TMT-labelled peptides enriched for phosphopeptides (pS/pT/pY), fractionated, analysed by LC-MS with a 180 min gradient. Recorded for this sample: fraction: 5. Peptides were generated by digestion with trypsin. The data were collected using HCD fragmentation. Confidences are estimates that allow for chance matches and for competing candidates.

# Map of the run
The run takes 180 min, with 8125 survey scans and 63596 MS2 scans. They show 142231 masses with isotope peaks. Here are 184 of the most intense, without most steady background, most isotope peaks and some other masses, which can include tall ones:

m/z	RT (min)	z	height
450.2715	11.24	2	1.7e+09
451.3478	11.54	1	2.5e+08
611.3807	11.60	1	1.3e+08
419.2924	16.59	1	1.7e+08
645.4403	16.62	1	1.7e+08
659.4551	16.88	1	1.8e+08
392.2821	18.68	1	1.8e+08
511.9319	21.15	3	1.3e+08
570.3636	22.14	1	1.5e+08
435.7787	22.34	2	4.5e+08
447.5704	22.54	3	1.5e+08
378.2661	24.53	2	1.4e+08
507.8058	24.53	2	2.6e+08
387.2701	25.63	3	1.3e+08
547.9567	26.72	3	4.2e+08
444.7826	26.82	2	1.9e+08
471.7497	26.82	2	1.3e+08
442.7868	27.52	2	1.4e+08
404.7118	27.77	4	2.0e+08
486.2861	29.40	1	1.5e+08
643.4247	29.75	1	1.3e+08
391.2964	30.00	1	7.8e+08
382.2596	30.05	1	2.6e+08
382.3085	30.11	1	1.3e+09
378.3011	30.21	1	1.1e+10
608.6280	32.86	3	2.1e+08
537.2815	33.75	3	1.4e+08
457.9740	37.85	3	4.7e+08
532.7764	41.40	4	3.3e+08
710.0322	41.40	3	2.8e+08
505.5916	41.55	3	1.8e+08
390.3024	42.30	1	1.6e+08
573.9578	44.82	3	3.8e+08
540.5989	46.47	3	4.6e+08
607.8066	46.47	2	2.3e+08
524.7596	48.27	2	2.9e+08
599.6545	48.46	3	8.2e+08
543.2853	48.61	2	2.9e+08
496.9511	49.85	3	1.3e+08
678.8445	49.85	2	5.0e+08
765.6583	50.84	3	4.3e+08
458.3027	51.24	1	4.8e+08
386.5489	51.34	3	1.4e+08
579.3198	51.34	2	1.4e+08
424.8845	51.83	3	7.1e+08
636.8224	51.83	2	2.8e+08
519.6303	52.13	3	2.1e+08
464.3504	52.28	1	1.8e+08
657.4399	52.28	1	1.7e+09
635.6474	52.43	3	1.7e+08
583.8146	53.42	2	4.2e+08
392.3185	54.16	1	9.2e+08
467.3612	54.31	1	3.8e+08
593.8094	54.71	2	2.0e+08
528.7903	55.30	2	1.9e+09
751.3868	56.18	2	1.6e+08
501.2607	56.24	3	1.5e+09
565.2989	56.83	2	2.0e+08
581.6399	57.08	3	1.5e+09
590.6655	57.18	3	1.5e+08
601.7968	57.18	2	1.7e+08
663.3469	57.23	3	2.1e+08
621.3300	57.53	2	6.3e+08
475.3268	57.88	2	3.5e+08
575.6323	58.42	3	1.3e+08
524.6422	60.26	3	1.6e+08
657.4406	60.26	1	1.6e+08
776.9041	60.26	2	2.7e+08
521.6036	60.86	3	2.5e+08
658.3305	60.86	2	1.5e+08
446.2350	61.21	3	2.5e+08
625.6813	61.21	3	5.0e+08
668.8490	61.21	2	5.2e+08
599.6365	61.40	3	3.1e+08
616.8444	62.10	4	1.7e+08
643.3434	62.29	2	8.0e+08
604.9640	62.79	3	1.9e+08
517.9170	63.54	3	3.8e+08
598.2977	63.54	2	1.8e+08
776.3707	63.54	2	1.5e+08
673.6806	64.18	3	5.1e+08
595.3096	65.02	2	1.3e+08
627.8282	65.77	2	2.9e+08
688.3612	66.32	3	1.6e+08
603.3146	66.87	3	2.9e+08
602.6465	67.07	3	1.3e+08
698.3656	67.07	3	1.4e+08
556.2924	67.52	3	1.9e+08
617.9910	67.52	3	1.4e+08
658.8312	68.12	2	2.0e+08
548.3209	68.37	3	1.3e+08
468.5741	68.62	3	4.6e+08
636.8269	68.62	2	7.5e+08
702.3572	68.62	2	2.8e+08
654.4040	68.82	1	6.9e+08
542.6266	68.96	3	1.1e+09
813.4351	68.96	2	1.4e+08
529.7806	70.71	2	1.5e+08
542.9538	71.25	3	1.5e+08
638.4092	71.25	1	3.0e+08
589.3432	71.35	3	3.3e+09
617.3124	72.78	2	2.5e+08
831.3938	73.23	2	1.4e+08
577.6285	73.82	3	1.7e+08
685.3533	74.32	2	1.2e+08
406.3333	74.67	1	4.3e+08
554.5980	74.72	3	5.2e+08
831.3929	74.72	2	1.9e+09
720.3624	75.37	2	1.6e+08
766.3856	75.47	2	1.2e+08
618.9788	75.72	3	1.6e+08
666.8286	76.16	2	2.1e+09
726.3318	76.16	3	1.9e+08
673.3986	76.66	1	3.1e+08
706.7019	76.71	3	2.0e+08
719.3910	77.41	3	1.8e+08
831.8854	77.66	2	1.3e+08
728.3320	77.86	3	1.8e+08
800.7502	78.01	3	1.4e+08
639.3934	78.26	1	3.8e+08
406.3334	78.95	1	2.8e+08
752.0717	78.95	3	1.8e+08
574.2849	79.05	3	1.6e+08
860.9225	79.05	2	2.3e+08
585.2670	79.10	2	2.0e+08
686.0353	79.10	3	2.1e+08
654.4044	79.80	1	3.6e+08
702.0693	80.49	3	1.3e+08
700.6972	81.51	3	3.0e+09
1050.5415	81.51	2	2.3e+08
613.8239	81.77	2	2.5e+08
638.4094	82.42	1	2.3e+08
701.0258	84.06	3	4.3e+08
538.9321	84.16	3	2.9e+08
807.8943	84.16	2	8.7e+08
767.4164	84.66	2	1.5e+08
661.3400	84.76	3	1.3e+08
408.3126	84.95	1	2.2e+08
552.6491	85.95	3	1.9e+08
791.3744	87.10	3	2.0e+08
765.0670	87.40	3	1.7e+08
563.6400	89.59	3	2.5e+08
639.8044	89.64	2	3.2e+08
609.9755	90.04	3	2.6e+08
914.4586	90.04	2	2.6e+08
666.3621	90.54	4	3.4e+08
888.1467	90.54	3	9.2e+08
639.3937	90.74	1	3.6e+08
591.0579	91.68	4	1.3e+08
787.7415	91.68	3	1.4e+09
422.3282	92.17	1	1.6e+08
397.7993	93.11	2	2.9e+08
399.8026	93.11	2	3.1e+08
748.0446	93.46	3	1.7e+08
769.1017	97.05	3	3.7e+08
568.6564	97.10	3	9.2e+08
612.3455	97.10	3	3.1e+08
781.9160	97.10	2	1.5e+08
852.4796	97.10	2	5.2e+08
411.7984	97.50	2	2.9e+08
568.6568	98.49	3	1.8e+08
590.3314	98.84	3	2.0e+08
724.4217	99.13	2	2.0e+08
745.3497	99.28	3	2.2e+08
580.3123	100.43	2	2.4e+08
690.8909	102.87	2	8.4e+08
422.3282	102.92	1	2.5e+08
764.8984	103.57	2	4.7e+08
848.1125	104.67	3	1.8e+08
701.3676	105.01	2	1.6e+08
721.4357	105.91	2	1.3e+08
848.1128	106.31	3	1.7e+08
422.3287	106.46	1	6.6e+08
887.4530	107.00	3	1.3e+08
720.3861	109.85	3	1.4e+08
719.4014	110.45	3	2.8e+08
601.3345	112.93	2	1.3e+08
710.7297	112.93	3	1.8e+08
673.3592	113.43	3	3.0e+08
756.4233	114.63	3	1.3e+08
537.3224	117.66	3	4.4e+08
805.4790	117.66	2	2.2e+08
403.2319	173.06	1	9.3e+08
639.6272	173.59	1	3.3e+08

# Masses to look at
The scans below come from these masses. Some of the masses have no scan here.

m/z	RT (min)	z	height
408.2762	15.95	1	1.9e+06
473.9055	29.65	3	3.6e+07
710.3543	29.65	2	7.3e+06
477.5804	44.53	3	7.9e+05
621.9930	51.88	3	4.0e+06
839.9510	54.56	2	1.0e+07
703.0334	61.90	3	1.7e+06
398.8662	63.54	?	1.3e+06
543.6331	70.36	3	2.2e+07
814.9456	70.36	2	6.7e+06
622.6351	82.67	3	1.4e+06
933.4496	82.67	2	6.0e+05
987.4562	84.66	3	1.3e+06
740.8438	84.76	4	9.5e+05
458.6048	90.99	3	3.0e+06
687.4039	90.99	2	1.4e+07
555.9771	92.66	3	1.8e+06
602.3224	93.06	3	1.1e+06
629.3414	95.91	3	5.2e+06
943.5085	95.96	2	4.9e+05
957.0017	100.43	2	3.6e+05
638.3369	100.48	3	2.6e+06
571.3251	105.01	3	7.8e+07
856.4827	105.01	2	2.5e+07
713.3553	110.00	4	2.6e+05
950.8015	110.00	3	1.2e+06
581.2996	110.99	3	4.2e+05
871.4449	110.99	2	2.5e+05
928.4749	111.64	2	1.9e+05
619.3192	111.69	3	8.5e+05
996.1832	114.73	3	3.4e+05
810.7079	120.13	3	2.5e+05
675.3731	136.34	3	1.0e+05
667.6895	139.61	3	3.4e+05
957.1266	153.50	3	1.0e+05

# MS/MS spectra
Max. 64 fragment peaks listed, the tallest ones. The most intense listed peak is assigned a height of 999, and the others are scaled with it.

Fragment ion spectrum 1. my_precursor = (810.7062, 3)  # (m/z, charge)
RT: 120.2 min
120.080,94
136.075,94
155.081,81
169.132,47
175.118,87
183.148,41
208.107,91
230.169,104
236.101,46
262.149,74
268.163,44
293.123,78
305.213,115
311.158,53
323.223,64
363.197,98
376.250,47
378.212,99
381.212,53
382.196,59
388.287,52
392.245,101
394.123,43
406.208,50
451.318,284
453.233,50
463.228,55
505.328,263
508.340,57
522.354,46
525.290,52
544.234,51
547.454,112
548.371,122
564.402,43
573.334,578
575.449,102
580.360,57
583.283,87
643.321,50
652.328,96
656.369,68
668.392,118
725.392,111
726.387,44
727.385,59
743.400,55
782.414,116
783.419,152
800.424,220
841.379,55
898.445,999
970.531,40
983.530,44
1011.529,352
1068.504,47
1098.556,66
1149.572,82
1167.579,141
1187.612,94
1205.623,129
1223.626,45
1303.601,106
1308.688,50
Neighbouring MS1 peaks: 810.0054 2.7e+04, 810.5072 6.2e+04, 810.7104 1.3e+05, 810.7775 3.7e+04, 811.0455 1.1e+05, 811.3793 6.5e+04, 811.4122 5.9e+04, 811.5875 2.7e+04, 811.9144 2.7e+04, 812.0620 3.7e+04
Best match: [+304.2071]-SIYDDISS[+79.9663]PGLGST[+79.9663]PLTSR (high); else [+304.2071]-SIYDDISS[+79.9663]PGLGS[+79.9663]TPLTSR (very low)
Positional isomers that this scan does not fully resolve.
Annotation under the best match: 175.118 y1; 262.149 y2; 363.197 y3; 573.334 y5; 841.379 y7; 1068.504 y10; 583.283 y11^2+; 392.245 b1; 505.328 b2; 668.392 b3; 783.419 b4; 898.445 b5; 1011.529 b6; 1098.556 b7; 656.369 y6-H3PO4; 743.400 y7-H3PO4; 800.424 y8-H3PO4; 970.531 y10-H3PO4; 1167.579 b8-H3PO4; 983.530 a6; 155.081 PG internal; 268.163 PGL internal; 394.123 YDD internal; 136.075 imm(Y); 305.213 intact tag

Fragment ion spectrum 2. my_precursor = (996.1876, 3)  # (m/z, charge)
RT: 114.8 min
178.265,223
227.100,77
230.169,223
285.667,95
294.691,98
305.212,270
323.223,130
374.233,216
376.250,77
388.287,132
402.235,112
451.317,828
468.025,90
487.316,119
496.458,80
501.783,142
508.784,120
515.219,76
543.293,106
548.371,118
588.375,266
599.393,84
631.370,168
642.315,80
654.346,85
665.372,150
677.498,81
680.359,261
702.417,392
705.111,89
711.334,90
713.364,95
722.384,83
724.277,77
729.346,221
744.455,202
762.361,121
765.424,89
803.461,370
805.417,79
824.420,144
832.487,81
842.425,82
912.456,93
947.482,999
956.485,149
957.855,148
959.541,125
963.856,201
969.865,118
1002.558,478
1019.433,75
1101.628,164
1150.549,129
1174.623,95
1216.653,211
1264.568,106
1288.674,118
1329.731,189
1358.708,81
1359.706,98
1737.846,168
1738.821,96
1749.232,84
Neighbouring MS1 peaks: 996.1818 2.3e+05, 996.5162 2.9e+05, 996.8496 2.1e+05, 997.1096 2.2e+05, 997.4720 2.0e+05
Best match: [+304.2071]-S[+79.9663]LGSLSQGSANATVLDVAQTGGHK[+304.2071] (very high)
Annotation: 451.317 y1; 588.375 y2; 294.691 y2^2+; 702.417 y4; 803.461 y5; 402.235 y5^2+; 1002.558 y7; 501.783 y7^2+; 1101.628 y8; 1216.653 y9; 1329.731 y10; 665.372 y10^2+; 765.424 y12^2+; 642.315 b3; 729.346 b4; 842.425 b5; 487.316 b2-H3PO4; 631.370 b4-H3PO4; 711.334 b4-H2O; 744.455 b5-H3PO4; 824.420 b5-H2O; 959.541 b7-H3PO4; 1174.623 b10-H3PO4; 1288.674 b11-H3PO4; 1359.706 b12-H3PO4; 305.212 intact tag

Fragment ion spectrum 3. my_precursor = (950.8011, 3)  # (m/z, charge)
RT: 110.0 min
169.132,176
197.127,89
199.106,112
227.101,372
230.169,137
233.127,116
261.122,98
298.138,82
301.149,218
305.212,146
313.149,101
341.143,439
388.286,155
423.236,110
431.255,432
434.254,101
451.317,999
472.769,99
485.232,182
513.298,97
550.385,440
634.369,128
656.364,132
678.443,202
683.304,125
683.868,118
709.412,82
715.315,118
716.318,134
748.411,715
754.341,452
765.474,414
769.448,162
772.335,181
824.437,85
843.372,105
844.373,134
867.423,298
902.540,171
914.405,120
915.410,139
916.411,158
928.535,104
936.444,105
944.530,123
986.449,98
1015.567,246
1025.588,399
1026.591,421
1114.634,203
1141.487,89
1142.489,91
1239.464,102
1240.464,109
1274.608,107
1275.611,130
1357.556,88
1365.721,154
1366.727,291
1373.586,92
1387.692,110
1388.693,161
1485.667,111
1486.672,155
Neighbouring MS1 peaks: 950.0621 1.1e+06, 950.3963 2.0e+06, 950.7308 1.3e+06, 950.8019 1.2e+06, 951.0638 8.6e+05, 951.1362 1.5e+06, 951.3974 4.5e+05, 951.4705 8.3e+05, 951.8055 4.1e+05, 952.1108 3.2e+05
Best match: [+304.2071]-GS[+79.9663]PGALSSDSELPENPYSQVK[+304.2071] (very high)
Annotation: 451.317 y1; 550.385 y2; 678.443 y3; 765.474 y4; 928.535 y5; 1025.588 y6; 513.298 y6^2+; 1365.721 y9; 683.304 b4; 754.341 b5; 867.423 b6; 1485.667 b12; 431.255 b2-H3PO4; 656.364 b5-H3PO4; 769.448 b6-H3PO4; 936.444 b7-H2O; 1274.608 b11-H3PO4; 1387.692 b12-H3PO4; 341.143 PEN internal; 305.212 intact tag; 1026.591 y6 isotope; 1275.611 b11-H3PO4 isotope; 1388.693 b12-H3PO4 isotope; 1486.672 b12 isotope

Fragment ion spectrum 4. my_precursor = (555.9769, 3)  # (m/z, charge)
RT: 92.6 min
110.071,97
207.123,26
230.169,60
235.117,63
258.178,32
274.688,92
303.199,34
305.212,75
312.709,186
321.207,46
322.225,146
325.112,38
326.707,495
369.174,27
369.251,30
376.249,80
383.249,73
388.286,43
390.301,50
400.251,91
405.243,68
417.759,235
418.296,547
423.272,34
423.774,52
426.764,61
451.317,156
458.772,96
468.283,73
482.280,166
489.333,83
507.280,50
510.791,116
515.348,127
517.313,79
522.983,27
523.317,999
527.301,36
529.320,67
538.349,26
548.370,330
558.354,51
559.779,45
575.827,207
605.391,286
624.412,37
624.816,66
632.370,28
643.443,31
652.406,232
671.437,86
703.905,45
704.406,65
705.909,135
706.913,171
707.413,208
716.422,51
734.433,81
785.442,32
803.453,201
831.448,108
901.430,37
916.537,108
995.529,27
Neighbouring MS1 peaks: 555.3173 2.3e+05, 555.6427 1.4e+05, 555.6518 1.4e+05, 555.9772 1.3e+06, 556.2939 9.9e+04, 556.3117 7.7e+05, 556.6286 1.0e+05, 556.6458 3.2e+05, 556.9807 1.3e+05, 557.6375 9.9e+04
Best match: [+304.2071]-IPHLS[+79.9663]EGPK[+304.2071] (very high)
Annotation: 451.317 y1; 548.370 y2; 274.688 y2^2+; 605.391 y3; 303.199 y3^2+; 734.433 y4; 901.430 y5; 624.816 y8^2+; 418.296 b1; 515.348 b2; 652.406 b3; 326.707 b3^2+; 383.249 b4^2+; 559.779 b7^2+; 716.422 y4-H2O; 803.453 y5-H3PO4; 916.537 y6-H3PO4; 458.772 y6-H3PO4^2+; 527.301 y7-H3PO4^2+; 575.827 y8-H3PO4^2+; 417.759 b5-H3PO4^2+; 482.280 b6-H3PO4^2+; 510.791 b7-H3PO4^2+; 390.301 a1; 624.412 a3; 523.317 precursor-H3PO4^3+; 207.123 PH-CO internal; 235.117 PH internal; 110.071 imm(H); 305.212 intact tag

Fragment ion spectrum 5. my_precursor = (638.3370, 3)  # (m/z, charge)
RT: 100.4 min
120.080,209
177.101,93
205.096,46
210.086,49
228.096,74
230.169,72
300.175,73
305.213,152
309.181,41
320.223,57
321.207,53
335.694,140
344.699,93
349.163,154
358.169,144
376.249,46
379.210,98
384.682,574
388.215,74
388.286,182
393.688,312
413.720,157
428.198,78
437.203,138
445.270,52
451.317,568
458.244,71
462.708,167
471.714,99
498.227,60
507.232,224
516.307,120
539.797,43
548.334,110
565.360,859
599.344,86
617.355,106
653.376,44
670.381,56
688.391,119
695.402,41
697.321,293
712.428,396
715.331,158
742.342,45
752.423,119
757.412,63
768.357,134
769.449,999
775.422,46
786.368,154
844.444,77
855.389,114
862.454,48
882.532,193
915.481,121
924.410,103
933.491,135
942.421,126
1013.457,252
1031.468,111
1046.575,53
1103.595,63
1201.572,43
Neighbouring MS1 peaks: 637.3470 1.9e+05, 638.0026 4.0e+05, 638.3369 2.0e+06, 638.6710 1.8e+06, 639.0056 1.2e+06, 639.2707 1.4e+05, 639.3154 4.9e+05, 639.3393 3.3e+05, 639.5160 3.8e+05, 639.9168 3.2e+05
Best match: [+304.2071]-AS[+79.9663]ATASSALGFNK[+304.2071] (very high)
Annotation: 451.317 y1; 565.360 y2; 712.428 y3; 769.449 y4; 882.532 y5; 376.249 b1; 715.331 b4; 786.368 b5; 1031.468 b8; 1201.572 b10; 548.334 y2-NH3; 695.402 y3-NH3; 752.423 y4-NH3; 445.270 b2-H3PO4; 516.307 b3-H3PO4; 617.355 b4-H3PO4; 697.321 b4-H2O; 688.391 b5-H3PO4; 768.357 b5-H2O; 775.422 b6-H3PO4; 855.389 b6-H2O; 862.454 b7-H3PO4; 942.421 b7-H2O; 933.491 b8-H3PO4; 1013.457 b8-H2O; 1046.575 b9-H3PO4; 1103.595 b10-H3PO4; 177.101 GF-CO internal; 205.096 GF internal; 120.080 imm(F); 305.213 intact tag

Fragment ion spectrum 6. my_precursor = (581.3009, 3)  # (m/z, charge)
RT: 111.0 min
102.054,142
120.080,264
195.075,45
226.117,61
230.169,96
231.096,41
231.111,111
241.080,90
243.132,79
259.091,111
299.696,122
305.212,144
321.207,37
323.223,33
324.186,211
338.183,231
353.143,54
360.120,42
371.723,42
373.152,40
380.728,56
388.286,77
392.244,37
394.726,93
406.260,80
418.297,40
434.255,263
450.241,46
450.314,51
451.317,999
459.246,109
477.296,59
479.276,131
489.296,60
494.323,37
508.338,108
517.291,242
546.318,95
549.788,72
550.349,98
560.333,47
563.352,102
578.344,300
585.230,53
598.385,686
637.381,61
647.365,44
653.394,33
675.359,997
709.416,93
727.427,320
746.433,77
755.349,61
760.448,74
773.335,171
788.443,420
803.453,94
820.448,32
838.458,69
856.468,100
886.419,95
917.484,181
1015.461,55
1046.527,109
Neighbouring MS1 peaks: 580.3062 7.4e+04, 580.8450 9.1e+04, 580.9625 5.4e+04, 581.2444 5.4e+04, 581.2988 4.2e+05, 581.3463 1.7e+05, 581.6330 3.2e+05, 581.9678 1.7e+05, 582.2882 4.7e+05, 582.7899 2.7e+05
Best match: [+304.2071]-TAS[+79.9663]ELEEFK[+304.2071] (very high)
Annotation: 451.317 y1; 598.385 y2; 299.696 y2^2+; 727.427 y3; 856.468 y4; 406.260 b1; 477.296 b2; 773.335 b4; 886.419 b5; 1015.461 b6; 709.416 y3-H2O; 838.458 y4-H2O; 546.318 b3-H3PO4; 675.359 b4-H3PO4; 788.443 b5-H3PO4; 917.484 b6-H3PO4; 1046.527 b7-H3PO4; 231.096 EE-CO internal; 241.080 EE-H2O internal; 243.132 EL internal; 259.091 EE internal; 102.054 imm(E); 120.080 imm(F); 305.212 intact tag

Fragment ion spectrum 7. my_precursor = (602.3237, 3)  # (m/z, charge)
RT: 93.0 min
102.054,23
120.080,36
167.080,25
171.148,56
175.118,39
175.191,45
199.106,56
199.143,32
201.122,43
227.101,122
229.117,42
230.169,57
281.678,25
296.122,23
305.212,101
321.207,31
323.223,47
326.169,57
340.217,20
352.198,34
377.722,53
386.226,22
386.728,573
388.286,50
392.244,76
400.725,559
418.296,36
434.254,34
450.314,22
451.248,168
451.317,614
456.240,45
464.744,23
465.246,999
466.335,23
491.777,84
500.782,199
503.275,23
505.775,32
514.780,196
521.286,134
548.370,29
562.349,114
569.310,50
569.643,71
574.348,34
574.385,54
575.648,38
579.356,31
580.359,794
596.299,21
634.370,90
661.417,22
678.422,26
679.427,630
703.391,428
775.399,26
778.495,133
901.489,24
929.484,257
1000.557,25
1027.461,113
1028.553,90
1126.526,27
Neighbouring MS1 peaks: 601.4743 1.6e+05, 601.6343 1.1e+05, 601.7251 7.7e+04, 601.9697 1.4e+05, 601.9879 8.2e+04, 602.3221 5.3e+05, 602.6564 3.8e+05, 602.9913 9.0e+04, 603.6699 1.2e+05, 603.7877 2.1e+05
Best match: [+304.2071]-SELS[+79.9663]PEVVEK[+304.2071] (very high)
Annotation: 451.317 y1; 580.359 y2; 679.427 y3; 340.217 y3^2+; 778.495 y4; 392.244 b1; 521.286 b2; 634.370 b3; 1027.461 b6; 1126.526 b7; 562.349 y2-H2O; 281.678 y2-H2O^2+; 661.417 y3-H2O; 503.275 b2-H2O; 703.391 b4-H3PO4; 929.484 b6-H3PO4; 1028.553 b7-H3PO4; 171.148 VV-CO internal; 199.106 PE-CO internal; 199.143 VV internal; 201.122 EV-CO internal; 227.101 PE internal; 229.117 EV internal; 326.169 PEV internal; 102.054 imm(E); 305.212 intact tag

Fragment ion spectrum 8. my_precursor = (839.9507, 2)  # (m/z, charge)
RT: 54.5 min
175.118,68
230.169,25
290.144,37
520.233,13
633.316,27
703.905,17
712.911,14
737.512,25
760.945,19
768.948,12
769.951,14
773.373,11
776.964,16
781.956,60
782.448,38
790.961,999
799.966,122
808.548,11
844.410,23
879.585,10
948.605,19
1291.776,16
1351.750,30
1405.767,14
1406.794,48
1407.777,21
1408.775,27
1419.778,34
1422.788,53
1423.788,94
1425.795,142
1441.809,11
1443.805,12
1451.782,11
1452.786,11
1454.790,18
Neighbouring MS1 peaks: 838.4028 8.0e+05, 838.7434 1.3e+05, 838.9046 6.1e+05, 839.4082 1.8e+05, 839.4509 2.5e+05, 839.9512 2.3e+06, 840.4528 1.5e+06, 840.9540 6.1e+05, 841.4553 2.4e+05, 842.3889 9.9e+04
Best match: unknown

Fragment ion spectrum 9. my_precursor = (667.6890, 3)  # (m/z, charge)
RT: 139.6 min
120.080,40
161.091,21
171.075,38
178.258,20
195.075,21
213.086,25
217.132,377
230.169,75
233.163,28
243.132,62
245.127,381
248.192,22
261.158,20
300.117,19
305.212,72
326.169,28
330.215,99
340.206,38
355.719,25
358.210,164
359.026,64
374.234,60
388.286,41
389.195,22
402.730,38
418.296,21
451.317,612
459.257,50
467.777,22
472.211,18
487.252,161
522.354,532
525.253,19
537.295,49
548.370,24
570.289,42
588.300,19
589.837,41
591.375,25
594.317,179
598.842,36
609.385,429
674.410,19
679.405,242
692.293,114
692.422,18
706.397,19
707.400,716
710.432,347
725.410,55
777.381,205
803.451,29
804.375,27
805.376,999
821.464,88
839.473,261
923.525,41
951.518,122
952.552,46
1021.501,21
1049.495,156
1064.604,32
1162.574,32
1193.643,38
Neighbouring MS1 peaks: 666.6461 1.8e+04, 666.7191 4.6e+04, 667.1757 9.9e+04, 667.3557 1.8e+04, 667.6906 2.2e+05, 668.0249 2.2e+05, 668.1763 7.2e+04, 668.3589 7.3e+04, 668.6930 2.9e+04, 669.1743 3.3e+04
Best match: [+304.2071]-S[+79.9663]YGIPFIETSAK[+304.2071] (very high)
Annotation: 451.317 y1; 522.354 y2; 609.385 y3; 710.432 y4; 355.719 y4^2+; 839.473 y5; 952.552 y6; 598.842 y8^2+; 472.211 b1; 692.293 b3; 805.376 b4; 1049.495 b6; 1162.574 b7; 591.375 y3-H2O; 692.422 y4-H2O; 821.464 y5-H2O; 467.777 y6-H2O^2+; 589.837 y8-H2O^2+; 537.295 b2-H3PO4; 594.317 b3-H3PO4; 707.400 b4-H3PO4; 951.518 b6-H3PO4; 1064.604 b7-H3PO4; 1193.643 b8-H3PO4; 777.381 a4; 1021.501 a6; 217.132 PF-CO internal; 233.163 FI-CO internal; 243.132 IE internal; 245.127 PF internal; 261.158 FI internal; 358.210 IPF internal; 487.252 PFIE internal; 588.300 PFIET internal; 120.080 imm(F); 305.212 intact tag

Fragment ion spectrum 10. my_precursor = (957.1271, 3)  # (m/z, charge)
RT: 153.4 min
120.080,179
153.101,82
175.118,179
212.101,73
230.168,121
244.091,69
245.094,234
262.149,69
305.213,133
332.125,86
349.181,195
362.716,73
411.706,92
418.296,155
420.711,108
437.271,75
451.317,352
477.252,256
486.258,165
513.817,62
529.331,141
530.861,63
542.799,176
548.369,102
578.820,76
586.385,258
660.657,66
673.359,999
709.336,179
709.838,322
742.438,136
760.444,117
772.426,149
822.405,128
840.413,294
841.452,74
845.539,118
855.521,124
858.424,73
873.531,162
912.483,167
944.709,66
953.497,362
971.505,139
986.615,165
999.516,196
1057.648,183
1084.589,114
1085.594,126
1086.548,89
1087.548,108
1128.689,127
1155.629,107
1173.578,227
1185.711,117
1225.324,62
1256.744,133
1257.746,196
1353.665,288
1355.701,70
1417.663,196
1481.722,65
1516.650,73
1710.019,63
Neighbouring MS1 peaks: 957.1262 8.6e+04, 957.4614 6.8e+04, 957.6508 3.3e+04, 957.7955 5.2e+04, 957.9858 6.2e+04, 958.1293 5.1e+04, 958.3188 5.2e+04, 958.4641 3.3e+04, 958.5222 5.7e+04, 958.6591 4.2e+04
Best match: [+304.2071]-LS[+79.9663]VSSLLAAGAPM[+15.9949]SSSAS[+79.9663]VPNLSSR (high); else [+304.2071]-LSVS[+79.9663]SLLAAGAPM[+15.9949]SSSAS[+79.9663]VPNLSSR (very low)
Positional isomers that this scan does not fully resolve.
Annotation under the best match: 175.118 y1; 262.149 y2; 349.181 y3; 673.359 y6; 772.426 y7; 418.296 b1; 858.424 b5; 971.505 b6; 1084.589 b7; 1155.629 b8; 841.452 y8-H3PO4; 912.483 y9-H3PO4; 999.516 y10-H3PO4; 1086.548 y11-H3PO4; 1173.578 y12-H3PO4; 1417.663 y14-H3PO4; 709.336 y14-H3PO4^2+; 586.385 b3-H3PO4; 760.444 b5-H3PO4; 840.413 b5-H2O; 873.531 b6-H3PO4; 953.497 b6-H2O; 986.615 b7-H3PO4; 1057.648 b8-H3PO4; 1128.689 b9-H3PO4; 1185.711 b10-H3PO4; 1256.744 b11-H3PO4; 212.101 PN internal; 245.094 PM[+15.9949] internal; 332.125 PM[+15.9949]S internal; 305.213 intact tag; 1085.594 b7 isotope; 1087.548 y11-H3PO4 isotope; 1257.746 b11-H3PO4 isotope

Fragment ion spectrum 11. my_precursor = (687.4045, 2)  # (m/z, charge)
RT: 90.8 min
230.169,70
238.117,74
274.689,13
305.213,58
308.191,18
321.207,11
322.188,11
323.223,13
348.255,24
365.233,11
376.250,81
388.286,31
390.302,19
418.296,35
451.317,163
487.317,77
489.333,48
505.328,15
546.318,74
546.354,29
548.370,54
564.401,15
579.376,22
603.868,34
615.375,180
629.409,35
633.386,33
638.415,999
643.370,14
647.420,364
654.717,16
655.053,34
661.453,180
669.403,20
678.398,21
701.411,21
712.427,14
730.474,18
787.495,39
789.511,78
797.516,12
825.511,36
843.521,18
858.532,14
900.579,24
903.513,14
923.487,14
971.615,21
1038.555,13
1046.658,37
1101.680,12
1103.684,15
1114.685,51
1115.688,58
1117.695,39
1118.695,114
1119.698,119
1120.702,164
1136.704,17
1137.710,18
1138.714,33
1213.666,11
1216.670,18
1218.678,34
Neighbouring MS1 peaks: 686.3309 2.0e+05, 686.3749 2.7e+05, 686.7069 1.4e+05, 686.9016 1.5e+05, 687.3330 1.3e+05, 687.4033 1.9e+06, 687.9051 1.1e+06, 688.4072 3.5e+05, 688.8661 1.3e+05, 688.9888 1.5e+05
Best match: [+304.2071]-ALGS[+79.9663]PLK[+304.2071] (very high)
Annotation: 451.317 y1; 564.401 y2; 661.453 y3; 376.250 b1; 489.333 b2; 546.354 b3; 923.487 b6; 730.474 y4-H3PO4; 787.495 y5-H3PO4; 900.579 y6-H3PO4; 615.375 b4-H3PO4; 712.427 b5-H3PO4; 825.511 b6-H3PO4; 348.255 a1; 638.415 precursor-H3PO4^2+; 678.398 precursor-H2O^2+; 305.213 intact tag

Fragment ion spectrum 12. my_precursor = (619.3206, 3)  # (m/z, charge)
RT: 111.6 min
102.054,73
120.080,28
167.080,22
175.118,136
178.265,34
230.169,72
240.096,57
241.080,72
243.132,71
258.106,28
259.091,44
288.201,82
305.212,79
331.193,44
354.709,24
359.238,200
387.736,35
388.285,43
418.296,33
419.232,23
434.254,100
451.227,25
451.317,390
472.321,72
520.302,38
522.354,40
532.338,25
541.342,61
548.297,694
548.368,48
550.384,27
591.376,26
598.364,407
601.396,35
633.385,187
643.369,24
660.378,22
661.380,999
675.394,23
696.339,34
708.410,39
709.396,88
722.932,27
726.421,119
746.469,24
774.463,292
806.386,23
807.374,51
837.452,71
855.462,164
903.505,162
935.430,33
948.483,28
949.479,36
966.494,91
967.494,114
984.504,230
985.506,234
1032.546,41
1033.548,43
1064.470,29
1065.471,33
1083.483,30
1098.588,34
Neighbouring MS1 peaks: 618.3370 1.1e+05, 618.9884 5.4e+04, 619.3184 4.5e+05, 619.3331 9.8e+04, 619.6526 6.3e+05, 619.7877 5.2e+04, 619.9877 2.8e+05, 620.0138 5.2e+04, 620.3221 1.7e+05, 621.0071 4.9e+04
Best match: [+304.2071]-ENLLEEQGS[+79.9663]IALR (very high)
Annotation: 175.118 y1; 288.201 y2; 359.238 y3; 472.321 y4; 696.339 y6; 434.254 b1; 548.297 b2; 661.380 b3; 774.463 b4; 903.505 b5; 1032.546 b6; 541.342 y5-H3PO4; 598.364 y6-H3PO4; 726.421 y7-H3PO4; 806.386 y7-H2O; 807.374 y7-NH3; 855.462 y8-H3PO4; 935.430 y8-H2O; 984.504 y9-H3PO4; 1064.470 y9-H2O; 643.369 b3-H2O; 520.302 a2; 633.385 a3; 746.469 a4; 240.096 EQ-H2O internal; 241.080 EE-H2O internal; 243.132 LE internal; 258.106 EQ internal; 259.091 EE internal; 102.054 imm(E); 305.212 intact tag; 985.506 y9-H3PO4 isotope; 1033.548 b6 isotope; 1065.471 y9-H2O isotope

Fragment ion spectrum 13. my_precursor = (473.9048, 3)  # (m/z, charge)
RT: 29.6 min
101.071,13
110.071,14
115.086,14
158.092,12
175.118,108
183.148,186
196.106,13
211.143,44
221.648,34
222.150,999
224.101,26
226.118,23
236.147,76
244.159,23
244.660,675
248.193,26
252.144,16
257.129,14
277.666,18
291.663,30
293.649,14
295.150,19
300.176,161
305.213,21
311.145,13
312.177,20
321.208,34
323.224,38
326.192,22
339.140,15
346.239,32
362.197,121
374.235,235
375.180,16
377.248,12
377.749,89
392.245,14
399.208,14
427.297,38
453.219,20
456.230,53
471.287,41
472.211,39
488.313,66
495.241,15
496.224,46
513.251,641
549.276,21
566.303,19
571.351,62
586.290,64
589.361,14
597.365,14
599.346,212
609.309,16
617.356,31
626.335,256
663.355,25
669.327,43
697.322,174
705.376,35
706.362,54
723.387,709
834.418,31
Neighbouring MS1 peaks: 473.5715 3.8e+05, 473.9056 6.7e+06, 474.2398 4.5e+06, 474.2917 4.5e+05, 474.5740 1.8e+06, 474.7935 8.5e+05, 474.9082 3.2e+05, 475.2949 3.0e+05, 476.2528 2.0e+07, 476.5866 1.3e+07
Best match: [+304.2071]-S[+79.9663]PQPLGGSHR (very high)
Annotation: 175.118 y1; 312.177 y2; 399.208 y3; 456.230 y4; 513.251 y5; 257.129 y5^2+; 626.335 y6; 723.387 y7; 362.197 y7^2+; 472.211 b1; 697.322 b3; 158.092 y1-NH3; 295.150 y2-NH3; 495.241 y5-H2O; 496.224 y5-NH3; 609.309 y6-NH3; 705.376 y7-H2O; 706.362 y7-NH3; 834.418 y8-NH3; 471.287 b2-H3PO4; 599.346 b3-H3PO4; 669.327 a3; 183.148 PL-CO internal; 211.143 PL internal; 226.118 PQ internal; 339.140 GGSH internal; 549.276 PLGGSH internal; 101.071 imm(Q); 110.071 imm(H); 305.213 intact tag

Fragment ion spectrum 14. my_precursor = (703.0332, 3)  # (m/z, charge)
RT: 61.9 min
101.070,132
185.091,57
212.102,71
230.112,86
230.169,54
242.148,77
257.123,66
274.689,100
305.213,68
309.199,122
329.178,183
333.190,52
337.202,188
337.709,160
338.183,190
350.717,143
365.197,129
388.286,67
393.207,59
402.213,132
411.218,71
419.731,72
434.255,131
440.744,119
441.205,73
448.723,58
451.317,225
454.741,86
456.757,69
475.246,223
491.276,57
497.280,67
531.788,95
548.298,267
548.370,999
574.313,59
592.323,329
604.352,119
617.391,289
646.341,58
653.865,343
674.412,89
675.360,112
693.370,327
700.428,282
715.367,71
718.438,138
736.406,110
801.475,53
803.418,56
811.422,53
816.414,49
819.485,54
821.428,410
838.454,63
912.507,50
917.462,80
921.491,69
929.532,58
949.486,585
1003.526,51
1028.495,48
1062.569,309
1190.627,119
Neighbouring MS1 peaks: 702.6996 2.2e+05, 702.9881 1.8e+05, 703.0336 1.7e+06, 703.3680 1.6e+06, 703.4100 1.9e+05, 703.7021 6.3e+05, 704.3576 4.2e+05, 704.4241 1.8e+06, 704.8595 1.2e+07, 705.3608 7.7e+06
Best match: [+304.2071]-EGTTQQLQTTS[+79.9663]PK[+304.2071] (very high)
Annotation: 451.317 y1; 548.370 y2; 274.689 y2^2+; 715.367 y3; 816.414 y4; 917.462 y5; 434.255 b1; 491.276 b2; 592.323 b3; 693.370 b4; 821.428 b5; 949.486 b6; 1062.569 b7; 1190.627 b8; 617.391 y3-H3PO4; 309.199 y3-H3PO4^2+; 718.438 y4-H3PO4; 819.485 y5-H3PO4; 1028.495 y6-NH3; 574.313 b3-H2O; 675.360 b4-H2O; 803.418 b5-H2O; 921.491 a6; 212.102 TQ-H2O internal; 230.112 TQ internal; 242.148 QL internal; 257.123 QQ internal; 101.070 imm(Q); 305.213 intact tag

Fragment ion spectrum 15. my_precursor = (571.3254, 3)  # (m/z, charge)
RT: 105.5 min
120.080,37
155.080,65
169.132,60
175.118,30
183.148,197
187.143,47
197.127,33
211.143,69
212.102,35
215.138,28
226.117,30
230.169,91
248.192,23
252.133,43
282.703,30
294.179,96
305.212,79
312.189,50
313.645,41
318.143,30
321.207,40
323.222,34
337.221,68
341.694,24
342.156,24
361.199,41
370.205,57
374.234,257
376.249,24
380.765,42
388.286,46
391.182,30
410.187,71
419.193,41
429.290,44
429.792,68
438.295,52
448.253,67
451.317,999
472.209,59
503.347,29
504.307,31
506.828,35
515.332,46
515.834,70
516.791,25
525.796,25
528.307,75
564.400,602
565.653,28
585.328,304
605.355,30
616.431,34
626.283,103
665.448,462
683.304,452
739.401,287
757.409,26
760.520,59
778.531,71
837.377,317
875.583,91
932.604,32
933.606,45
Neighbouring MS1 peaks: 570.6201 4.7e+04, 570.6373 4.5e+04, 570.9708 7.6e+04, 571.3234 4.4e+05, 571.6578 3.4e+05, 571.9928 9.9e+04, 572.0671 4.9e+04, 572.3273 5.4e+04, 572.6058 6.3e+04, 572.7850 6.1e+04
Best match: [+304.2071]-S[+79.9663]PGGPGPLTLK[+304.2071] (very high)
Annotation: 451.317 y1; 564.400 y2; 282.703 y2^2+; 665.448 y3; 778.531 y4; 875.583 y5; 438.295 y5^2+; 932.604 y6; 515.332 y7^2+; 472.209 b1; 626.283 b3; 683.304 b4; 837.377 b6; 760.520 y4-H2O; 380.765 y4-H2O^2+; 429.290 y5-H2O^2+; 528.307 b3-H3PO4; 585.328 b4-H3PO4; 739.401 b6-H3PO4; 565.653 precursor-NH3^3+; 155.080 PG internal; 183.148 PL-CO internal; 187.143 LT-CO internal; 197.127 LT-H2O internal; 211.143 PL internal; 212.102 PGG internal; 215.138 LT internal; 252.133 PGP internal; 294.179 PLT-H2O internal; 312.189 PLT internal; 305.212 intact tag

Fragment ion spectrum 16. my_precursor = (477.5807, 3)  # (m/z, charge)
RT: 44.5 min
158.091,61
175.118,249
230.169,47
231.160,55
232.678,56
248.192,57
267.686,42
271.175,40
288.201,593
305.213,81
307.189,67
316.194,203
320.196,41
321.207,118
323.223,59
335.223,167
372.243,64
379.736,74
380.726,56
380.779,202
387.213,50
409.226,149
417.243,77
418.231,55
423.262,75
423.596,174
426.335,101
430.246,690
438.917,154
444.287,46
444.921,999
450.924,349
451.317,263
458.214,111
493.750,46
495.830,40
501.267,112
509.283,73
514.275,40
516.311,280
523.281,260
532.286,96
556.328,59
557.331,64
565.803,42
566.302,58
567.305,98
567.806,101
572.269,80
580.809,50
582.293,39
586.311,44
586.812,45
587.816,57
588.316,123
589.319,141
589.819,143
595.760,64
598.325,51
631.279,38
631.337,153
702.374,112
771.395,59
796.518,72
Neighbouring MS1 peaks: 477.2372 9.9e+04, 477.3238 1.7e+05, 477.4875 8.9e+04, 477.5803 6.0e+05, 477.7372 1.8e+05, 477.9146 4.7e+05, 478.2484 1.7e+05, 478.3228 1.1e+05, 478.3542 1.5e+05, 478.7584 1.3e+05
Best match: [+304.2071]-RTS[+79.9663]ADVEIR (high); else [+304.2071]-RT[+79.9663]SADVEIR (very low)
Positional isomers that this scan does not fully resolve.
Annotation under the best match: 175.118 y1; 288.201 y2; 417.243 y3; 516.311 y4; 631.337 y5; 702.374 y6; 231.160 b1^2+; 458.214 b5^2+; 572.269 b7^2+; 158.091 y1-NH3; 271.175 y2-NH3; 771.395 y7-H3PO4; 316.194 b3-H3PO4^2+; 409.226 b5-H3PO4^2+; 523.281 b7-H3PO4^2+; 444.921 precursor-H3PO4^3+; 305.213 intact tag

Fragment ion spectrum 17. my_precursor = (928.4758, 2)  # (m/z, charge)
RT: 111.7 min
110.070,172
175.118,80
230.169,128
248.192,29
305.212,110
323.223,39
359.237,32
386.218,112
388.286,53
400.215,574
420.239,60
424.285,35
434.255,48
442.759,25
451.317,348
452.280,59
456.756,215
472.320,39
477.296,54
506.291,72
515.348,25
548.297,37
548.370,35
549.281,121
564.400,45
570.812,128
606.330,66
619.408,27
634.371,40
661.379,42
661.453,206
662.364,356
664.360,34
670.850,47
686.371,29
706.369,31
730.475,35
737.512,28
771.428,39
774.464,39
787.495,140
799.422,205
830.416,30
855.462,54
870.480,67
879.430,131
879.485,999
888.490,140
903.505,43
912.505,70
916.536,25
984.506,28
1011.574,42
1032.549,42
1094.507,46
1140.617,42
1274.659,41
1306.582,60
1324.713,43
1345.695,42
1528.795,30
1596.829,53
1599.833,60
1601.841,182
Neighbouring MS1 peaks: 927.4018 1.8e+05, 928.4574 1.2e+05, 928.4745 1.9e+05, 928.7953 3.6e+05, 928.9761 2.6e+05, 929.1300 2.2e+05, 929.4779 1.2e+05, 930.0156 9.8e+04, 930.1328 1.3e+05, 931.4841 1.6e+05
Same neutral mass as scan 12, at another charge and at about the same time. Recurring here: that scan's b2, b3, b4, b5, b6, y1, y3 and y4.
Best match: [+304.2071]-ENLLEEQGS[+79.9663]IALR (high)
Annotation: 175.118 y1; 359.237 y3; 472.320 y4; 434.255 b1; 548.297 b2; 661.379 b3; 774.464 b4; 903.505 b5; 1032.549 b6; 855.462 y8-H3PO4; 984.506 y9-H3PO4; 1324.713 y12-H3PO4; 879.485 precursor-H3PO4^2+; 305.212 intact tag

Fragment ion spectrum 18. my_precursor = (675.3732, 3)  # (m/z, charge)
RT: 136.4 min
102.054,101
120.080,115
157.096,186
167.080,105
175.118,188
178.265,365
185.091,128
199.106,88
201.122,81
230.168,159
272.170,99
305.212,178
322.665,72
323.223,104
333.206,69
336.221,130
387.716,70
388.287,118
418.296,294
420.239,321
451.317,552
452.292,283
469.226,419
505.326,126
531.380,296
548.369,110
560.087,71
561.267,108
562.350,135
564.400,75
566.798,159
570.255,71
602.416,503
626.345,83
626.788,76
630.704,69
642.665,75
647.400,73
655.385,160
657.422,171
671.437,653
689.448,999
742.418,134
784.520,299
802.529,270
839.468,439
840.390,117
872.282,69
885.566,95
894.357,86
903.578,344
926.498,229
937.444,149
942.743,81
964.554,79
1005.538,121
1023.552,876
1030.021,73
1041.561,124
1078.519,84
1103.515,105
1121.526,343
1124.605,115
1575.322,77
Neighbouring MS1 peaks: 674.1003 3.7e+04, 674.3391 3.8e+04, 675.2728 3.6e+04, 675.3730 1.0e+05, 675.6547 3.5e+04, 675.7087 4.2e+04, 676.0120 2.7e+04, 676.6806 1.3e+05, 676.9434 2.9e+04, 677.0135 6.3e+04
Best match: [+304.2071]-LLASITPSPSGQS[+79.9663]IIR (high)
Annotation: 175.118 y1; 840.390 y7; 937.444 y8; 469.226 y8^2+; 1121.526 y10; 561.267 y10^2+; 418.296 b1; 531.380 b2; 602.416 b3; 689.448 b4; 802.529 b5; 903.578 b6; 655.385 y6-H3PO4; 742.418 y7-H3PO4; 839.468 y8-H3PO4; 420.239 y8-H3PO4^2+; 926.498 y9-H3PO4; 1023.552 y10-H3PO4; 1103.515 y10-H2O; 1124.605 y11-H3PO4; 671.437 b4-H2O; 784.520 b5-H2O; 885.566 b6-H2O; 157.096 PS-CO internal; 167.080 PS-H2O internal; 185.091 PS internal; 199.106 TP internal; 201.122 SI internal; 305.212 intact tag

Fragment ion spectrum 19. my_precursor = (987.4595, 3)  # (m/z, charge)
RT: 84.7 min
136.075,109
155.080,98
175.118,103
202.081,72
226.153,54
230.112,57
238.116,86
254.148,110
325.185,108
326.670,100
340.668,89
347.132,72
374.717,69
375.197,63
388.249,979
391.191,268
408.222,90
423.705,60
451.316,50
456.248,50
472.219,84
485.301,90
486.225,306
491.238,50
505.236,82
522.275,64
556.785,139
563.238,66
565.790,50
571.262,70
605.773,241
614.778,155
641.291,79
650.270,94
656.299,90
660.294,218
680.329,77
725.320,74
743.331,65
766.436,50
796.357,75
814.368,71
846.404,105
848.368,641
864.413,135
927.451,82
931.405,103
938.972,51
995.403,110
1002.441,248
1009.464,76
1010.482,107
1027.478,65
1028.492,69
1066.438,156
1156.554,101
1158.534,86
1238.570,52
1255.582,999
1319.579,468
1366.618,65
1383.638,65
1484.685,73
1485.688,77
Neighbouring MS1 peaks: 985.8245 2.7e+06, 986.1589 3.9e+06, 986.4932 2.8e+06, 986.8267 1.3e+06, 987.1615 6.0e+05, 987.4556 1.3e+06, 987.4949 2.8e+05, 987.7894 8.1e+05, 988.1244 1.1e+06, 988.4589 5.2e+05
Best match: [+304.2071]-T[+79.9663]PPPSYNSALTQPGVAM[+15.9949]PTSGDSER (very high)
Annotation: 175.118 y1; 391.191 y3; 563.238 y5; 650.270 y6; 848.368 y8; 995.403 y9; 1066.438 y10; 1319.579 y13; 660.294 y13^2+; 486.225 b1; 680.329 b3; 864.413 b5; 1027.478 b6; 931.405 y9-CH4SO; 1002.441 y10-CH4SO; 1158.534 y12-CH4SO; 1255.582 y13-CH4SO; 1383.638 y14-CH4SO; 1484.685 y15-CH4SO; 485.301 b2-H3PO4; 766.436 b5-H3PO4; 846.404 b5-H2O; 1009.464 b6-H2O; 254.148 PGV internal; 325.185 PGVA internal; 472.219 PGVAM[+15.9949] internal; 656.299 PPPSYN internal; 136.075 imm(Y); 1485.688 y15-CH4SO isotope

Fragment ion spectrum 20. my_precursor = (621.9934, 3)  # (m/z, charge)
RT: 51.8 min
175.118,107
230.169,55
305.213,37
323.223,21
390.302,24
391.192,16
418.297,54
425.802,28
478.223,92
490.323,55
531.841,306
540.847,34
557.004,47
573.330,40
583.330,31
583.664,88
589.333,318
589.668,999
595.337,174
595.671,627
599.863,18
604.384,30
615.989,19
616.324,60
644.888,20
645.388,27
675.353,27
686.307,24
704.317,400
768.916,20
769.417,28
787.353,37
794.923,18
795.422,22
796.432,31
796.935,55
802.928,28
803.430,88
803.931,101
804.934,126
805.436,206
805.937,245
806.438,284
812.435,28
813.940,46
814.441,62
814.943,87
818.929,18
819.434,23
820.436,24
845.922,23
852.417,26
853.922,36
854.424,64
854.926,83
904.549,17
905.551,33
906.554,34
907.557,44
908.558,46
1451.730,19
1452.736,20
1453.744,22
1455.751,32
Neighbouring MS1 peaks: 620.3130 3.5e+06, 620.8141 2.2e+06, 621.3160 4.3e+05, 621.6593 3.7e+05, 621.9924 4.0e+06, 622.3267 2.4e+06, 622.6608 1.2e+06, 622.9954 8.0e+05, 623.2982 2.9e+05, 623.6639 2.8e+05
Best match: [+304.2071]-IK[+304.2071]ET[+79.9663]PESSER (very high)
Annotation: 175.118 y1; 391.192 y3; 478.223 y4; 704.317 y6; 418.297 b1; 425.802 b2^2+; 490.323 b3^2+; 686.307 y6-H2O; 787.353 y7-H3PO4; 531.841 b4-H3PO4^2+; 644.888 b6-H3PO4^2+; 390.302 a1; 589.333 precursor-H3PO4^3+; 615.989 precursor-H2O^3+; 305.213 intact tag; 645.388 b6-H3PO4^2+ isotope

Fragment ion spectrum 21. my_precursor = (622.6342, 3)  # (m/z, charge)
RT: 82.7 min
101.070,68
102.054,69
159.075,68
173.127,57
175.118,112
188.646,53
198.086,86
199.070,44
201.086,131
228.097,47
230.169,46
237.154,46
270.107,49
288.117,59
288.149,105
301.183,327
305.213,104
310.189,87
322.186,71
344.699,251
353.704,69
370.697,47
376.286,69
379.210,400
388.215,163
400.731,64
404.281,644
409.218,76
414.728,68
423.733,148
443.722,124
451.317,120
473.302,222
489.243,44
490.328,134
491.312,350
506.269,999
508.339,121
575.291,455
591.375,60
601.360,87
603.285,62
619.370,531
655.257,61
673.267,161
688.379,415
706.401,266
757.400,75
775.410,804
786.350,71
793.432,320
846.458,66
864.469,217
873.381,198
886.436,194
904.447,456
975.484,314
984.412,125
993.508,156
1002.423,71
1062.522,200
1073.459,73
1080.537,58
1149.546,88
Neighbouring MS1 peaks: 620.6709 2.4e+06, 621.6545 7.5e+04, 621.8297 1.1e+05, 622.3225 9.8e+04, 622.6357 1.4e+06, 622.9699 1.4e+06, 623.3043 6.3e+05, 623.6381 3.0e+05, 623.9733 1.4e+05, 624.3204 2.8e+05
Best match: [+304.2071]-VSQSSAESLS[+79.9663]PSFR (very high)
Annotation: 175.118 y1; 322.186 y2; 409.218 y3; 506.269 y4; 673.267 y5; 786.350 y6; 873.381 y7; 1002.423 y8; 1073.459 y9; 404.281 b1; 491.312 b2; 619.370 b3; 706.401 b4; 793.432 b5; 864.469 b6; 993.508 b7; 1080.537 b8; 489.243 y4-NH3; 575.291 y5-H3PO4; 655.257 y5-H2O; 288.149 y5-H3PO4^2+; 688.379 y6-H3PO4; 775.410 y7-H3PO4; 904.447 y8-H3PO4; 984.412 y8-H2O; 975.484 y9-H3PO4; 1149.546 y11-H3PO4; 473.302 b2-H2O; 601.360 b3-H2O; 846.458 b6-H2O; 376.286 a1; 591.375 a3; 159.075 SA internal; 201.086 AE internal; 270.107 SAE-H2O internal; 288.117 SAE internal; 101.070 imm(Q); 102.054 imm(E); 305.213 intact tag

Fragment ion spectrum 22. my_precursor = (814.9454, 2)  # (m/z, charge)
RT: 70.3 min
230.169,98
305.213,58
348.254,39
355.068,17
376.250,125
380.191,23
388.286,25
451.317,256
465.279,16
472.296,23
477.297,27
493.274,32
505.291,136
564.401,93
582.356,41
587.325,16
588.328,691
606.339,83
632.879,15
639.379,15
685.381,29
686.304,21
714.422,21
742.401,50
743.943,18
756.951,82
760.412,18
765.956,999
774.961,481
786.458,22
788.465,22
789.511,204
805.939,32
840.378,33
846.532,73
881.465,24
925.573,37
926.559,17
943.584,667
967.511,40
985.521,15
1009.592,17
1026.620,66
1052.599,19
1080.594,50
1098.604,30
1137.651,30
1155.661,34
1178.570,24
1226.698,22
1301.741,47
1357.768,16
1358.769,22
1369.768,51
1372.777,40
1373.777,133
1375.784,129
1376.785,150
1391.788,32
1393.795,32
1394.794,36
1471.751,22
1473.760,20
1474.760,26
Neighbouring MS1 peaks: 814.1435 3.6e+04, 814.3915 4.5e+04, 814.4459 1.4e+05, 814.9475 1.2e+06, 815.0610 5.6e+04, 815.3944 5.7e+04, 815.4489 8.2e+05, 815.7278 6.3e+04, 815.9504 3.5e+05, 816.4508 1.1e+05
Best match: [+304.2071]-AET[+79.9663]PGPQIK[+304.2071] (very high)
Annotation: 451.317 y1; 564.401 y2; 789.511 y4; 846.532 y5; 943.584 y6; 472.296 y6^2+; 376.250 b1; 505.291 b2; 686.304 b3; 840.378 b5; 1178.570 b8; 926.559 y6-NH3; 1026.620 y7-H3PO4; 1155.661 y8-H3PO4; 588.328 b3-H3PO4; 685.381 b4-H3PO4; 742.401 b5-H3PO4; 967.511 b7-H3PO4; 1080.594 b8-H3PO4; 348.254 a1; 477.297 a2; 765.956 precursor-H3PO4^2+; 805.939 precursor-H2O^2+; 380.191 PGPQ internal; 493.274 PGPQI internal; 305.213 intact tag

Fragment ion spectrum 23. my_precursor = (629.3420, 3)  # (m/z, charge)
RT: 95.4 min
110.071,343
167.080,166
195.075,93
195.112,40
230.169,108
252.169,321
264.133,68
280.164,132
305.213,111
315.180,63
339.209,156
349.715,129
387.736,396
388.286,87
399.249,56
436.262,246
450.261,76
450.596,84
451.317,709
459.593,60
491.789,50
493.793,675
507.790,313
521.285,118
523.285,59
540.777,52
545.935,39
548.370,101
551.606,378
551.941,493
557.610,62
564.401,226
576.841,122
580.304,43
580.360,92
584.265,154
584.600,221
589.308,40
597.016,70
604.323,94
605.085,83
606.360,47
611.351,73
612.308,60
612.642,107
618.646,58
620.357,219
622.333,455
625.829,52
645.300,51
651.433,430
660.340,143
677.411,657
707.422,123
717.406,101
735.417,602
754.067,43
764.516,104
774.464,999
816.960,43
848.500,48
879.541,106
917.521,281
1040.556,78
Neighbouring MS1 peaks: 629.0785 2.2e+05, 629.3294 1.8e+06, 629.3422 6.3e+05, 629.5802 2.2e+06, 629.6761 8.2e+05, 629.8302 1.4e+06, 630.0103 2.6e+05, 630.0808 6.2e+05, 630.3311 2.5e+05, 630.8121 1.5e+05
Best match: [+304.2071]-SETILS[+79.9663]PPPEK[+304.2071] (very high)
Annotation: 451.317 y1; 580.360 y2; 677.411 y3; 339.209 y3^2+; 774.464 y4; 387.736 y4^2+; 436.262 y5^2+; 521.285 b2; 622.333 b3; 735.417 b4; 848.500 b5; 604.323 b3-H2O; 717.406 b4-H2O; 917.521 b6-H3PO4; 707.422 a4; 195.112 PP internal; 305.213 intact tag

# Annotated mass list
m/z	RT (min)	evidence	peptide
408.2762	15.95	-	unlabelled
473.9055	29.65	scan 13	[+304.2071]-S[+79.9663]PQPLGGSHR
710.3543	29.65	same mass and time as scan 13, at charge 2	[+304.2071]-S[+79.9663]PQPLGGSHR
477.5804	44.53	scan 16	[+304.2071]-RTS[+79.9663]ADVEIR (site uncertain)
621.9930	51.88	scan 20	[+304.2071]-IK[+304.2071]ET[+79.9663]PESSER
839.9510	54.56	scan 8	unlabelled
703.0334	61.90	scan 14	[+304.2071]-EGTTQQLQTTS[+79.9663]PK[+304.2071]
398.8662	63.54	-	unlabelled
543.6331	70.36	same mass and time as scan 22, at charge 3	[+304.2071]-AET[+79.9663]PGPQIK[+304.2071]
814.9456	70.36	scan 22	[+304.2071]-AET[+79.9663]PGPQIK[+304.2071]
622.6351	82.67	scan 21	[+304.2071]-VSQSSAESLS[+79.9663]PSFR
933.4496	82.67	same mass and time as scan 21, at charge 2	[+304.2071]-VSQSSAESLS[+79.9663]PSFR
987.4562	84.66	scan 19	[+304.2071]-T[+79.9663]PPPSYNSALTQPGVAM[+15.9949]PTSGDSER
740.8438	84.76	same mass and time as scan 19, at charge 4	[+304.2071]-T[+79.9663]PPPSYNSALTQPGVAM[+15.9949]PTSGDSER
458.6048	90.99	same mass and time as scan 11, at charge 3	[+304.2071]-ALGS[+79.9663]PLK[+304.2071]
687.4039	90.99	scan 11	[+304.2071]-ALGS[+79.9663]PLK[+304.2071]
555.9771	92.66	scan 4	[+304.2071]-IPHLS[+79.9663]EGPK[+304.2071]
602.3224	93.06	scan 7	[+304.2071]-SELS[+79.9663]PEVVEK[+304.2071]
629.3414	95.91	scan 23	[+304.2071]-SETILS[+79.9663]PPPEK[+304.2071]
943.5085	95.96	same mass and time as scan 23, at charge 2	[+304.2071]-SETILS[+79.9663]PPPEK[+304.2071]
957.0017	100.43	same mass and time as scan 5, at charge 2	[+304.2071]-AS[+79.9663]ATASSALGFNK[+304.2071]
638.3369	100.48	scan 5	[+304.2071]-AS[+79.9663]ATASSALGFNK[+304.2071]
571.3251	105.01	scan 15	[+304.2071]-S[+79.9663]PGGPGPLTLK[+304.2071]
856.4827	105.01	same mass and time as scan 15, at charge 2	[+304.2071]-S[+79.9663]PGGPGPLTLK[+304.2071]
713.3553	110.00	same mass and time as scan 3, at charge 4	[+304.2071]-GS[+79.9663]PGALSSDSELPENPYSQVK[+304.2071]
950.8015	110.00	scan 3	[+304.2071]-GS[+79.9663]PGALSSDSELPENPYSQVK[+304.2071]
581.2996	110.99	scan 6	[+304.2071]-TAS[+79.9663]ELEEFK[+304.2071]
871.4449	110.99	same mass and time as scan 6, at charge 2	[+304.2071]-TAS[+79.9663]ELEEFK[+304.2071]
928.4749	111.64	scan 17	[+304.2071]-ENLLEEQGS[+79.9663]IALR
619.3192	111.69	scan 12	[+304.2071]-ENLLEEQGS[+79.9663]IALR
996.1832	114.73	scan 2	[+304.2071]-S[+79.9663]LGSLSQGSANATVLDVAQTGGHK[+304.2071]
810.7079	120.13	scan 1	[+304.2071]-SIYDDISS[+79.9663]PGLGST[+79.9663]PLTSR (site uncertain)
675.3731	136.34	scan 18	[+304.2071]-LLASITPSPSGQS[+79.9663]IIR
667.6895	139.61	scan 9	[+304.2071]-S[+79.9663]YGIPFIETSAK[+304.2071]
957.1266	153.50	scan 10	[+304.2071]-LS[+79.9663]VSSLLAAGAPM[+15.9949]SSSAS[+79.9663]VPNLSSR (site uncertain)